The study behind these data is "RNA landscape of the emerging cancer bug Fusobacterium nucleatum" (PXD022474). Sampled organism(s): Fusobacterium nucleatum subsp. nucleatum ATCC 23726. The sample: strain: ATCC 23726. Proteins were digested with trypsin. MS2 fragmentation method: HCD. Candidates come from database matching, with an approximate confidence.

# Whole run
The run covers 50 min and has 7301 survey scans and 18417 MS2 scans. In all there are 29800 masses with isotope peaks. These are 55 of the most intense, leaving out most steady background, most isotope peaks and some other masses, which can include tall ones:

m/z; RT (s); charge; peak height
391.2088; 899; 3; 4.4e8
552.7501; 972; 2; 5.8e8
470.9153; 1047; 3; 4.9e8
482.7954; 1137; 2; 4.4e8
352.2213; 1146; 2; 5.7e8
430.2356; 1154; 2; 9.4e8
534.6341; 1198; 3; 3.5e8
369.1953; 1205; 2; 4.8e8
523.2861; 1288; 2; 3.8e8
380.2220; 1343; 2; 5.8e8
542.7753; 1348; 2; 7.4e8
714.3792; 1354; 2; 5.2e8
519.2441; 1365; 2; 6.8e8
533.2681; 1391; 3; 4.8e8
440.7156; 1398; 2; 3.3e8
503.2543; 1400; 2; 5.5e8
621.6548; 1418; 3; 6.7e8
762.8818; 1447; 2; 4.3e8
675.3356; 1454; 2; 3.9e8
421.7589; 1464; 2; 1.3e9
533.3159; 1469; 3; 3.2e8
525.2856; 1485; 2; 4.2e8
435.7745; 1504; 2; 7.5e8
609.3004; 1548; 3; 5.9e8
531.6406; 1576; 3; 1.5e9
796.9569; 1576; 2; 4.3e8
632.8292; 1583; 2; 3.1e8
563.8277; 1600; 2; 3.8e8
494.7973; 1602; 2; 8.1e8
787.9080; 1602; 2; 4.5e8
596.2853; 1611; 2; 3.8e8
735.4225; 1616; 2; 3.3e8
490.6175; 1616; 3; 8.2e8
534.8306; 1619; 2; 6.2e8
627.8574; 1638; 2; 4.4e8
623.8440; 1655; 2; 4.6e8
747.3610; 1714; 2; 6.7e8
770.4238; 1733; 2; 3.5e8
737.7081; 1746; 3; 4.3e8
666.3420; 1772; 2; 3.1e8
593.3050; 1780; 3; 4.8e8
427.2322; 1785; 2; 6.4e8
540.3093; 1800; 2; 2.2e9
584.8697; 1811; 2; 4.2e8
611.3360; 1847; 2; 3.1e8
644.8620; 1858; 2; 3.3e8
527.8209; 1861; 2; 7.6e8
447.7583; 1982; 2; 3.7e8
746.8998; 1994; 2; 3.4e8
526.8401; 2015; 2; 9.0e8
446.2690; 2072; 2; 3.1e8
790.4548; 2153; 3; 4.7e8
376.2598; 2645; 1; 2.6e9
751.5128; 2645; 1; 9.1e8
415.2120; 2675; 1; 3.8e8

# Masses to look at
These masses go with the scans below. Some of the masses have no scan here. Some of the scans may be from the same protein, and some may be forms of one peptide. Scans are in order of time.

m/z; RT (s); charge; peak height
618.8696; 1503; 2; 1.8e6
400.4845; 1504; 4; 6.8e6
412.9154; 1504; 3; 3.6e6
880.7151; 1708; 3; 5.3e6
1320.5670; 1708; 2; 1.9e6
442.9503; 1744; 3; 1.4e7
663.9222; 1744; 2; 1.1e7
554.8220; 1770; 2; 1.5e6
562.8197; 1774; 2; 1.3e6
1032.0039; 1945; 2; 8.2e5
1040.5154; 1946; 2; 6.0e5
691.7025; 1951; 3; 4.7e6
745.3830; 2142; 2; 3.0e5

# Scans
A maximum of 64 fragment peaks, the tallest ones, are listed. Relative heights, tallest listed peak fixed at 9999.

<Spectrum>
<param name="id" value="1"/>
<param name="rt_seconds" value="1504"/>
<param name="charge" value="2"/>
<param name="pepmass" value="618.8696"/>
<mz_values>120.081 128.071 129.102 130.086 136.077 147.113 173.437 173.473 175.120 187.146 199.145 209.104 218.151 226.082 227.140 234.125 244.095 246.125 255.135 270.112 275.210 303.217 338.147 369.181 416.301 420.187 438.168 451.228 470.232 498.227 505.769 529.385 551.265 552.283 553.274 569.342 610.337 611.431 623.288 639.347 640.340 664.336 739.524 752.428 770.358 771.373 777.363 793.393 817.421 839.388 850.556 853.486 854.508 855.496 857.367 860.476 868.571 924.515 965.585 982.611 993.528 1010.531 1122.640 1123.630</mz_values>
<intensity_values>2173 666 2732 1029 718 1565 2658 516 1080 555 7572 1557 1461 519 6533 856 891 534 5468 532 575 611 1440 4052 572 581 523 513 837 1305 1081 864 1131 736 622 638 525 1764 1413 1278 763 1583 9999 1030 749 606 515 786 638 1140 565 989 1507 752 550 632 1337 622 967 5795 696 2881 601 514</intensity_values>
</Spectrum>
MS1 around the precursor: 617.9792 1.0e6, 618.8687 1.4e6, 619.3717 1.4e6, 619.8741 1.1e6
Annotation:
147.113	y(1) +K
303.217	y(2) +R
416.301	y(3) +I
529.385	y(4) +I
739.524	y(6) +PI
868.571	y(7) +E
982.611	y(8) +N
255.135	b(2) +(+26)-VE
369.181	b(3) +N
498.227	b(4) +E
129.102	y(1)-18
130.086	y(1)-17
850.556	y(7)-18
965.585	y(8)-17
227.140	a(2)
226.082	int(EN-18)
244.095	int(EN)
Assignment: (+26)-VENEPIIIRK
Conf.: 75%
Protein: phosphoenolpyruvate--glycerone phosphotransferase (dhaK, D5RCT7), if the peptide is right

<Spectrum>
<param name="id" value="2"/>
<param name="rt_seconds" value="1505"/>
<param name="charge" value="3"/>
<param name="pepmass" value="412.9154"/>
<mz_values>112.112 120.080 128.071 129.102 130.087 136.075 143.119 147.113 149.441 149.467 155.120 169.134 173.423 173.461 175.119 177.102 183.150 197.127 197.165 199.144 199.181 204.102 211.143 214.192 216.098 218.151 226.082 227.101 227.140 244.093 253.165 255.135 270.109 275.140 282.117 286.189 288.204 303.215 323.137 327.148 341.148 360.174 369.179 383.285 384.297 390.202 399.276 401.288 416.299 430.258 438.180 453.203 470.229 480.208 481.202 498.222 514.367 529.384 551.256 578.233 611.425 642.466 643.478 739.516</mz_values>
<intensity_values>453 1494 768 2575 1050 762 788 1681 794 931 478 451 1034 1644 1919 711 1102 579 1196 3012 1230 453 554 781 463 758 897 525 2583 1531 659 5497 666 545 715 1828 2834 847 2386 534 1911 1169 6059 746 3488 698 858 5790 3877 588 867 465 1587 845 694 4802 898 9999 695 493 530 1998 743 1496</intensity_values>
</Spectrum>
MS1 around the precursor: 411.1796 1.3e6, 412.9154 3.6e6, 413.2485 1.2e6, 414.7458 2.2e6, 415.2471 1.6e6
Annotation:
147.113	y(1) +K
303.215	y(2) +R
416.299	y(3) +I
529.384	y(4) +I
642.466	y(5) +I
739.516	y(6) +P
255.135	b(2) +(+26)-VE
369.179	b(3) +N
498.222	b(4) +E
129.102	y(1)-18
130.087	y(1)-17
286.189	y(2)-17
399.276	y(3)-17
480.208	b(4)-18
227.140	a(2)
470.229	a(4)
183.150	int(PI-28)
211.143	int(PI)
216.098	int(EN-28)
226.082	int(EN-18)
227.101	int(EP)
244.093	int(EN)
323.137	int(NEP-18)
341.148	int(NEP)
Assignment: (+26)-VENEPIIIRK
Conf.: 90%
Protein: phosphoenolpyruvate--glycerone phosphotransferase (dhaK, D5RCT7)

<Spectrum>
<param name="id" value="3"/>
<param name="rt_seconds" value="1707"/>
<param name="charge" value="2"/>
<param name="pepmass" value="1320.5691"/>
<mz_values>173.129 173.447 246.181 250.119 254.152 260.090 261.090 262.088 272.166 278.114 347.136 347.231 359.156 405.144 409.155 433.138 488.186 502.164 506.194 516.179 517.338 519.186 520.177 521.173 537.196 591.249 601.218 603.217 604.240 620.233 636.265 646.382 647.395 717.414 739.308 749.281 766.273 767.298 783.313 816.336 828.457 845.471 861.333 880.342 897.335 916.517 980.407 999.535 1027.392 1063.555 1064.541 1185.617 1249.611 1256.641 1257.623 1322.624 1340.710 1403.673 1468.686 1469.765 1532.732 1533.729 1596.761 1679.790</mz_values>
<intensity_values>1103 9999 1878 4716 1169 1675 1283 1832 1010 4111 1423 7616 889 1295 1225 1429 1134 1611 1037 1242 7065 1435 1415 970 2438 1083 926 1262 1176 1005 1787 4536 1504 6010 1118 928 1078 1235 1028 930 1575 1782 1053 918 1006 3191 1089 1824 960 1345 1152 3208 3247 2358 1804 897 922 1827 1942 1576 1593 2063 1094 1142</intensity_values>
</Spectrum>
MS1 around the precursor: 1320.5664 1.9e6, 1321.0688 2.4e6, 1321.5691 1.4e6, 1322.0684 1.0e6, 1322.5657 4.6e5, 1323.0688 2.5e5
Annotation:
246.181	y(2) +VK
347.231	y(3) +T
517.338	y(5) +GI
646.382	y(6) +E
717.414	y(7) +A
845.471	y(8) +Q
1063.555	y(10) +MS
1249.611	y(12) +GE
278.114	b(2) +NY
537.196	b(5) +SGD
636.265	b(6) +V
783.313	b(7) +M(ox)
897.335	b(8) +N
828.457	y(8)-17
1532.732	y(15)-64
1679.790	y(16)-64
261.090	b(2)-17
347.136	b(3)-18
405.144	b(4)-17
519.186	b(5)-18
520.177	b(5)-17
766.273	b(7)-17
1027.392	b(9)-17
250.119	a(2)
260.090	int(SGD)
262.088	int(M(ox)N)
359.156	int(SGDV)
409.155	int(M(ox)NF)
1533.729	y(15)-64 isotope
Assignment: NYSGDVM(ox)NFEM(ox)AGEMSQAEGITVK
Conf.: 99%
Protein: a variant or close relative of phosphoenolpyruvate--glycerone phosphotransferase (dhaK, D5RCT7)

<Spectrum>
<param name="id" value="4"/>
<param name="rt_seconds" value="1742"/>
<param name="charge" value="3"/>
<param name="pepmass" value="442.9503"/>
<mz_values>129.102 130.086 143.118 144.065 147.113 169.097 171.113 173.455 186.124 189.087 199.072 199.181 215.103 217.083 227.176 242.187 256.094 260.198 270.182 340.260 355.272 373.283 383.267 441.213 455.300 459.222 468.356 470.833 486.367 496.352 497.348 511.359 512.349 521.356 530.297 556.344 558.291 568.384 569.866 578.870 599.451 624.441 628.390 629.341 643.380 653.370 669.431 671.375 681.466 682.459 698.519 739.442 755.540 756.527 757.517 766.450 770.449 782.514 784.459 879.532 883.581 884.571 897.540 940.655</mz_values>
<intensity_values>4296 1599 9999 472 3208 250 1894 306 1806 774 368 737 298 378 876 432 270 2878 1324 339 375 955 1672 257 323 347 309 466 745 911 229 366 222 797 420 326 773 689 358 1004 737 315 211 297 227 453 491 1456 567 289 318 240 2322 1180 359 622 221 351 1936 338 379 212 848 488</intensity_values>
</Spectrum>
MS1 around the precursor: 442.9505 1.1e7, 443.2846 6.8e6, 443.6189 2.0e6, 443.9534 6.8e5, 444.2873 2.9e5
Annotation:
147.113	y(1) +K
260.198	y(2) +I
373.283	y(3) +I
486.367	y(4) +L
599.451	y(5) +L
698.519	y(6) +V
755.540	y(7) +G
940.655	y(9) +GK
470.833	y(9)^2
521.356	y(10)^2 +T
578.870	y(11)^2 +D
171.113	b(2) +AV
129.102	y(1)-18
130.086	y(1)-17
242.187	y(2)-18
355.272	y(3)-18
468.356	y(4)-18
512.349	y(10)-18^2
569.866	y(11)-18^2
143.118	a(2)
186.124	int(GK)
189.087	int(DT-28)
199.072	int(DT-18)
199.181	int(LL-28)
215.103	int(VD)
217.083	int(DT)
227.176	int(LL)
270.182	int(GVL)
340.260	int(LLI)
383.267	int(GVLL)
Assignment: AVDTGKGVLLIIK
Conf.: 99%
Protein: phosphoenolpyruvate--glycerone phosphotransferase (dhaK, D5RCT7)

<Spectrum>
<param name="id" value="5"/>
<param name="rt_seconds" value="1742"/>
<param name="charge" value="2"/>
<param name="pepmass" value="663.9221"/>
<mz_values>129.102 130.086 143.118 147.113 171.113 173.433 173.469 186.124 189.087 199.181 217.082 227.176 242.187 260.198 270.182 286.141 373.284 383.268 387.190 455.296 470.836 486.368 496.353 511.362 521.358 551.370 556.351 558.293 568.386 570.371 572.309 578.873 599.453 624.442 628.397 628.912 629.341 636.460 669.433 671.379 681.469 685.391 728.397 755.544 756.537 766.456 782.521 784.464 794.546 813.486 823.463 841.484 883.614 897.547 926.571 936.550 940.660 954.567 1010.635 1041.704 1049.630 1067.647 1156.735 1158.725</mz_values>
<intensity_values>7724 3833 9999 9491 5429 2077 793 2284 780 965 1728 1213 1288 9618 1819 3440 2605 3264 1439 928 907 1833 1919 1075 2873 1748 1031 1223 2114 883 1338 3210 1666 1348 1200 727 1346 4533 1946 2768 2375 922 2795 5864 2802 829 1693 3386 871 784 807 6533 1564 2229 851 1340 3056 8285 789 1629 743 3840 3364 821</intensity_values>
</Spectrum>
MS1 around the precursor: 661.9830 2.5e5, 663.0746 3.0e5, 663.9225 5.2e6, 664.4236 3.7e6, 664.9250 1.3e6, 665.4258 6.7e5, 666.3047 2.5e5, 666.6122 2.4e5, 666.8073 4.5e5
Same neutral mass as scan 4, in a different charge state and at about the same time. Shared peaks include scan 4's y(3), y(4), y(5), y(7), y(9), y(9)^2, y(10)^2 and y(11)^2.
Annotation:
147.113	y(1) +K
260.198	y(2) +I
373.284	y(3) +I
486.368	y(4) +L
599.453	y(5) +L
755.544	y(7) +GV
940.660	y(9) +GK
470.836	y(9)^2
1041.704	y(10) +T
521.358	y(10)^2
1156.735	y(11) +D
578.873	y(11)^2
171.113	b(2) +AV
286.141	b(3) +D
387.190	b(4) +T
572.309	b(6) +GK
728.397	b(8) +GV
841.484	b(9) +L
954.567	b(10) +L
1067.647	b(11) +I
129.102	y(1)-18
130.086	y(1)-17
242.187	y(2)-18
823.463	b(9)-18
936.550	b(10)-18
143.118	a(2)
813.486	a(9)
926.571	a(10)
186.124	int(GK)
189.087	int(DT-28)
199.181	int(LL-28)
217.082	int(DT)
227.176	int(LL)
270.182	int(GVL)
383.268	int(GVLL)
Assignment: AVDTGKGVLLIIK
Conf.: 99%
Protein: phosphoenolpyruvate--glycerone phosphotransferase (dhaK, D5RCT7)

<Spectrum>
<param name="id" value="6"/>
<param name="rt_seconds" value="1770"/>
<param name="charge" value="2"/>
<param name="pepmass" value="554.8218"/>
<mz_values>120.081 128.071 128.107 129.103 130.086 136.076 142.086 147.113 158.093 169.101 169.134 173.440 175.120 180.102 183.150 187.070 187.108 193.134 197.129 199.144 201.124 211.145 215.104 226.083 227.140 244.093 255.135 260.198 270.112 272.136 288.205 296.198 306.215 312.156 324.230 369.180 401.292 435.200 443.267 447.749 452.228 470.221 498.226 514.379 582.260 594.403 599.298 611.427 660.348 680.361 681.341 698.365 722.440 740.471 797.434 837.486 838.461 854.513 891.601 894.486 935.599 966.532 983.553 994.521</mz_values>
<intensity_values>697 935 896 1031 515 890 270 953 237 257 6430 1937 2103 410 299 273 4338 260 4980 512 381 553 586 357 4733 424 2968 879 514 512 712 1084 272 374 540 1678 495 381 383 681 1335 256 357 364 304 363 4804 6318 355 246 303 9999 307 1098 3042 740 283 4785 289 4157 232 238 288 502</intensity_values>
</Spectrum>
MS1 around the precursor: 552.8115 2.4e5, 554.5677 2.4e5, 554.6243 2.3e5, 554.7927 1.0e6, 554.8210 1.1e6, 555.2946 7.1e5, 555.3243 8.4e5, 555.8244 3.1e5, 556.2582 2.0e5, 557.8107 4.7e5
Relative to scan 2, the neutral mass is about 128.10 Da lighter. Recurring here: scan 2's b(2), b(3) and b(4). Moved by the same mass: that scan's y(2) to 175.120 (y(1) here), y(3) to 288.205 (y(2) here), y(4) to 401.292 (y(3) here), y(5) to 514.379 (y(4) here), y(6) to 611.427 (y(5) here).
Annotation:
175.120	y(1) +R
288.205	y(2) +I
401.292	y(3) +I
514.379	y(4) +I
611.427	y(5) +P
306.215	y(5)^2
740.471	y(6) +E
854.513	y(7) +N
983.553	y(8) +E
255.135	b(2) +(+26)-VE
369.180	b(3) +N
498.226	b(4) +E
158.093	y(1)-17
594.403	y(5)-17
837.486	y(7)-17
966.532	y(8)-17
227.140	a(2)
324.230	int(PII)
Assignment: (+26)-VENEPIIIR
Conf.: 85%
Protein: phosphoenolpyruvate--glycerone phosphotransferase (dhaK, D5RCT7)

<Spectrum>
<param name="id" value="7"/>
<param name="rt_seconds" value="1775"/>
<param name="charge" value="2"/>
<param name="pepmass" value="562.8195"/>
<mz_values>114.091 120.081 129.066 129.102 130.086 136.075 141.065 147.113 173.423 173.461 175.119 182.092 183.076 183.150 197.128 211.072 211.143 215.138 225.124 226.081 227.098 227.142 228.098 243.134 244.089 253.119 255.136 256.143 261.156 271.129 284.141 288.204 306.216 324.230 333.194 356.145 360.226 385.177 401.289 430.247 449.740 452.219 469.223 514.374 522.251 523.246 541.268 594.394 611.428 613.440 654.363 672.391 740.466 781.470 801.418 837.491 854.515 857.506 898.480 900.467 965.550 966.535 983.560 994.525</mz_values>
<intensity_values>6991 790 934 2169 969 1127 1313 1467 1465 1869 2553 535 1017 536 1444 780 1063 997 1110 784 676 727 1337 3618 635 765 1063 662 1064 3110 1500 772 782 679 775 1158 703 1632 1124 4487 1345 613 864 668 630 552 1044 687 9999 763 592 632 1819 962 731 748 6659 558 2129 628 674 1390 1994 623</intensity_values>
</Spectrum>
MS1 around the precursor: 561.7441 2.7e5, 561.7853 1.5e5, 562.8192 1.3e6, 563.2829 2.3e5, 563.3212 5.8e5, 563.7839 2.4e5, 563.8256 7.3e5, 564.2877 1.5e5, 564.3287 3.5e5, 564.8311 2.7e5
Against scan 6, the neutral mass is about 16.00 Da heavier. Recurring here: scan 6's y(2), y(3), y(4), y(5), y(5)^2, y(6), y(7) and y(8). Shifted by that mass: that scan's b(2) to 271.129, b(3) to 385.177.
Annotation:
175.119	y(1) +R
288.204	y(2) +I
401.289	y(3) +I
514.374	y(4) +I
611.428	y(5) +P
306.216	y(5)^2
740.466	y(6) +E
854.515	y(7) +N
983.560	y(8) +E
271.129	b(2) +(ac)-VE
385.177	b(3) +N
594.394	y(5)-17
837.491	y(7)-17
965.550	y(8)-18
966.535	y(8)-17
253.119	b(2)-18
114.091	a(1)
243.134	a(2)
183.150	int(PI-28)
211.143	int(PI)
324.230	int(PII)
Assignment: (ac)-VENEPIIIR
Conf.: 80%
Protein: phosphoenolpyruvate--glycerone phosphotransferase (dhaK, D5RCT7), if the peptide is right

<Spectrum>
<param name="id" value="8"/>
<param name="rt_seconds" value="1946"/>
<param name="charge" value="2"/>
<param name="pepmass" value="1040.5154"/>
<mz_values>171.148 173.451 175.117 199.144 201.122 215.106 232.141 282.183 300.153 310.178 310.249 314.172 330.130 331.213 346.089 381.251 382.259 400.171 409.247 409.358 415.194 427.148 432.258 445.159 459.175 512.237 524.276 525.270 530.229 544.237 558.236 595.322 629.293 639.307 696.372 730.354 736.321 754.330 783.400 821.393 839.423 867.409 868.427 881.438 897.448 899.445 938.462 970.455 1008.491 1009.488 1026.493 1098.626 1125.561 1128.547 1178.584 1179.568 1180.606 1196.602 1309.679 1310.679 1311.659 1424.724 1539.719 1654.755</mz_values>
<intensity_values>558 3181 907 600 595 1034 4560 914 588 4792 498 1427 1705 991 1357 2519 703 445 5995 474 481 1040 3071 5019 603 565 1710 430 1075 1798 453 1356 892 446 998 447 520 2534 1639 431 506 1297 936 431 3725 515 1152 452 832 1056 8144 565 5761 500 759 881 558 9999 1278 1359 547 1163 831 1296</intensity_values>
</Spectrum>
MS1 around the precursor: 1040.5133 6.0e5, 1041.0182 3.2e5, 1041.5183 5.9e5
Annotation:
175.117	y(1) +R
232.141	y(2) +G
331.213	y(3) +V
432.258	y(4) +T
595.322	y(5) +Y
696.372	y(6) +T
783.400	y(7) +S
897.448	y(8) +N
1026.493	y(9) +E
1125.561	y(10) +V
1196.602	y(11) +A
1309.679	y(12) +I
1424.724	y(13) +D
1539.719	y(14) +D
1654.755	y(15) +D
1008.491	y(9)-18
1178.584	y(11)-18
1179.568	y(11)-17
868.427	y(16)-18^2
310.178	b(3)-17
409.247	b(4)-17
524.276	b(5)-17
639.307	b(6)-17
754.330	b(7)-17
867.409	b(8)-17
938.462	b(9)-17
171.148	int(VV-28)
199.144	int(VV)
314.172	int(VVD)
330.130	int(VDD)
346.089	int(DDD)
445.159	int(VDDD)
459.175	int(DDDI)
1009.488	y(9)-18 isotope
1310.679	y(12) isotope
Assignment: QVVVDDDIAVENSTYTVGR
Conf.: 99%
Protein: phosphoenolpyruvate--glycerone phosphotransferase (dhaK, D5RCT7)

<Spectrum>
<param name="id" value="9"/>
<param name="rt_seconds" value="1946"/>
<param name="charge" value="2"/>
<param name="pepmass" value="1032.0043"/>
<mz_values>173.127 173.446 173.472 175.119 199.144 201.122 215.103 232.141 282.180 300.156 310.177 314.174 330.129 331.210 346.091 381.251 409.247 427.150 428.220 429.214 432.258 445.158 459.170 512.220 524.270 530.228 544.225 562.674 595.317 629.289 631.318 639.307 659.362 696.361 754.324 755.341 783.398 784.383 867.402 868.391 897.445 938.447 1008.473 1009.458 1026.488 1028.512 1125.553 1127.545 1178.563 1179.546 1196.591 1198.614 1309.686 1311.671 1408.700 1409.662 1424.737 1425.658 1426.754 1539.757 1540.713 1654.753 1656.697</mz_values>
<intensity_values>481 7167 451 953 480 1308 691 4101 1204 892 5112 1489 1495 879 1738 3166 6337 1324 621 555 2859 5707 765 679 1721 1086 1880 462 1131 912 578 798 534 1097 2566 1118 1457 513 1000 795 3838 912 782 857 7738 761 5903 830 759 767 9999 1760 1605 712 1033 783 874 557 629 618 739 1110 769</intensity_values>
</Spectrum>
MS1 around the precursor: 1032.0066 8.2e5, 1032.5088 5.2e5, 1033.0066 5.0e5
Compared with scan 8, this peptide measures about 17.02 Da lighter. Shared peaks include scan 8's y(6), y(7), y(8), y(9), y(10), y(11), y(12) and y(15).
Annotation:
175.119	y(1) +R
232.141	y(2) +G
331.210	y(3) +V
432.258	y(4) +T
595.317	y(5) +Y
696.361	y(6) +T
783.398	y(7) +S
897.445	y(8) +N
1026.488	y(9) +E
1125.553	y(10) +V
1196.591	y(11) +A
1309.686	y(12) +I
1539.757	y(14) +DD
1654.753	y(15) +D
310.177	b(3) +(pyro)-QVV
409.247	b(4) +V
524.270	b(5) +D
639.307	b(6) +D
754.324	b(7) +D
867.402	b(8) +I
938.447	b(9) +A
1008.473	y(9)-18
1009.458	y(9)-17
1178.563	y(11)-18
1179.546	y(11)-17
282.180	a(3)
381.251	a(4)
173.127	int(TV-28)
199.144	int(VV)
201.122	int(TV)
215.103	int(VD)
300.156	int(DIA)
314.174	int(VVD)
330.129	int(VDD)
346.091	int(DDD)
445.158	int(VDDD)
459.170	int(DDDI)
Assignment: (pyro)-QVVVDDDIAVENSTYTVGR
Conf.: 99%
Protein: phosphoenolpyruvate--glycerone phosphotransferase (dhaK, D5RCT7)

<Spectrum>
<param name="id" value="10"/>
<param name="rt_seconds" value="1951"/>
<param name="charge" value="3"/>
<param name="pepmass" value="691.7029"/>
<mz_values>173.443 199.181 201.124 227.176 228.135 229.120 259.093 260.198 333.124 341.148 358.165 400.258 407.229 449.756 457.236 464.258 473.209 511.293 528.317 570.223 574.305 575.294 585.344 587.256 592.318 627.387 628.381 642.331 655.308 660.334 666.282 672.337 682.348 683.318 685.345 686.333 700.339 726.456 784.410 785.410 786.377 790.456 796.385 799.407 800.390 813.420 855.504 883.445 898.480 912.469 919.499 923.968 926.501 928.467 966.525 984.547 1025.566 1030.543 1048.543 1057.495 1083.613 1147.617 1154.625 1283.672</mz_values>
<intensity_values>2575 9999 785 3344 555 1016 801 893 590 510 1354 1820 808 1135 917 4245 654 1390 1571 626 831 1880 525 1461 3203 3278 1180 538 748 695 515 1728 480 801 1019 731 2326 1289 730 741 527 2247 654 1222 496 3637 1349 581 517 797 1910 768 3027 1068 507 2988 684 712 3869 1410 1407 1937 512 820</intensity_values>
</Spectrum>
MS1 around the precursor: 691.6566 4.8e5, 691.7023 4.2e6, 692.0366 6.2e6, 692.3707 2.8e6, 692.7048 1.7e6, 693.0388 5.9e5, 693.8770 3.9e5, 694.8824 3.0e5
Annotation:
260.198	y(2) +IK
407.229	y(3) +M(ox)
464.258	y(4) +G
592.318	y(5) +Q
790.456	y(7) +VV
919.499	y(8) +E
1048.543	y(9) +E
1147.617	y(10) +V
574.305	y(10)^2
923.968	y(16)^2
227.176	b(2) +LI
457.236	b(4) +N(deam)D
813.420	b(7) +KNN
926.501	b(8) +I
1025.566	b(9) +V
1154.625	b(10) +E
1283.672	b(11) +E
642.331	b(11)^2
400.258	y(4)-64
528.317	y(5)-64
575.294	y(5)-17
627.387	y(6)-64
726.456	y(7)-64
855.504	y(8)-64
984.547	y(9)-64
1030.543	y(9)-18
1083.613	y(10)-64
682.348	b(6)-17
796.385	b(7)-17
199.181	a(2)
201.124	int(IN(deam)-28)
228.135	int(NI)
229.120	int(IN(deam))
259.093	int(EE)
333.124	int(QGM(ox))
358.165	int(VEE)
Assignment: LIN(deam)DKNNIVEEVVQGM(ox)IK
Conf.: 80%
Next best: LINDKN(deam)NIVEEVVQGM(ox)IK (confidence 10%); LINDKNN(deam)IVEEVVQGM(ox)IK (confidence 5%)
The peaks do not settle the modification site.
Protein: phosphoenolpyruvate--glycerone phosphotransferase (dhaK, D5RCT7)

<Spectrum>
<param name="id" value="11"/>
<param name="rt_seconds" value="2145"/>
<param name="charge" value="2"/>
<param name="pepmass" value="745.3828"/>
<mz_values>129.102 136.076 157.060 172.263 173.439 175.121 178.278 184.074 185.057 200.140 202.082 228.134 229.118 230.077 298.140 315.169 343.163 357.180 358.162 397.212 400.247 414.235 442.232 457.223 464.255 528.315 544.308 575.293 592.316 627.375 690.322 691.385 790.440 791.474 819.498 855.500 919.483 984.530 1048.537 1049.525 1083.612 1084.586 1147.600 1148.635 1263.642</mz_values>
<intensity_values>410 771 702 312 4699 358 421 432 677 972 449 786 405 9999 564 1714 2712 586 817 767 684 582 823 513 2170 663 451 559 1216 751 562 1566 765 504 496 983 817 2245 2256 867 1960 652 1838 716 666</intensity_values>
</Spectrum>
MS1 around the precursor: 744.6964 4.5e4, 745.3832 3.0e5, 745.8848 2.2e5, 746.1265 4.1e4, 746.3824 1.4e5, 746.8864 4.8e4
Annotation:
464.255	y(4)
592.316	y(5) +Q
691.385	y(6) +V
790.440	y(7) +V
919.483	y(8) +E
1048.537	y(9) +E
1147.600	y(10) +V
230.077	b(2) +N(deam)N
343.163	b(3) +I
442.232	b(4) +V
129.102	y(1)-18
528.315	y(5)-64
575.293	y(5)-17
855.500	y(8)-64
1083.612	y(10)-64
202.082	a(2)
315.169	a(3)
414.235	a(4)
200.140	int(NI-28)
228.134	int(NI)
229.118	int(VE)
358.162	int(VEE)
Assignment: N(deam)NIVEEVVQGM(ox)IK
Conf.: 50%
Next best: NN(deam)IVEEVVQGM(ox)IK (confidence 50%)
The peaks do not settle the modification site.
Protein: phosphoenolpyruvate--glycerone phosphotransferase (dhaK, D5RCT7)

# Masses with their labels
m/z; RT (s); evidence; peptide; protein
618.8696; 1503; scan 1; (+26)-VENEPIIIRK (uncertain); dhaK, if the peptide is right
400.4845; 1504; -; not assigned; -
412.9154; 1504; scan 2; (+26)-VENEPIIIRK; dhaK
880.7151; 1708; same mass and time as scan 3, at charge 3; NYSGDVM(ox)NFEM(ox)AGEMSQAEGITVK; a variant or close relative of dhaK
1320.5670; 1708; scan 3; NYSGDVM(ox)NFEM(ox)AGEMSQAEGITVK; a variant or close relative of dhaK
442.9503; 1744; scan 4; AVDTGKGVLLIIK; dhaK
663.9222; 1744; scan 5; AVDTGKGVLLIIK; dhaK
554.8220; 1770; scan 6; (+26)-VENEPIIIR; dhaK
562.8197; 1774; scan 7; (ac)-VENEPIIIR (uncertain); dhaK, if the peptide is right
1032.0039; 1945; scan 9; (pyro)-QVVVDDDIAVENSTYTVGR; dhaK
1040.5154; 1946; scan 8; QVVVDDDIAVENSTYTVGR; dhaK
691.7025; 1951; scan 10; LIN(deam)DKNNIVEEVVQGM(ox)IK (site uncertain); dhaK
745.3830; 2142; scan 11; N(deam)NIVEEVVQGM(ox)IK (site uncertain); dhaK

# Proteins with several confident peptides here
- Scans 2, 3, 4, 5, 6, 8, 9, 10 and 11: 7 peptides of phosphoenolpyruvate--glycerone phosphotransferase (dhaK, D5RCT7) or of its close relatives. Scans 1 and 7 may belong here too.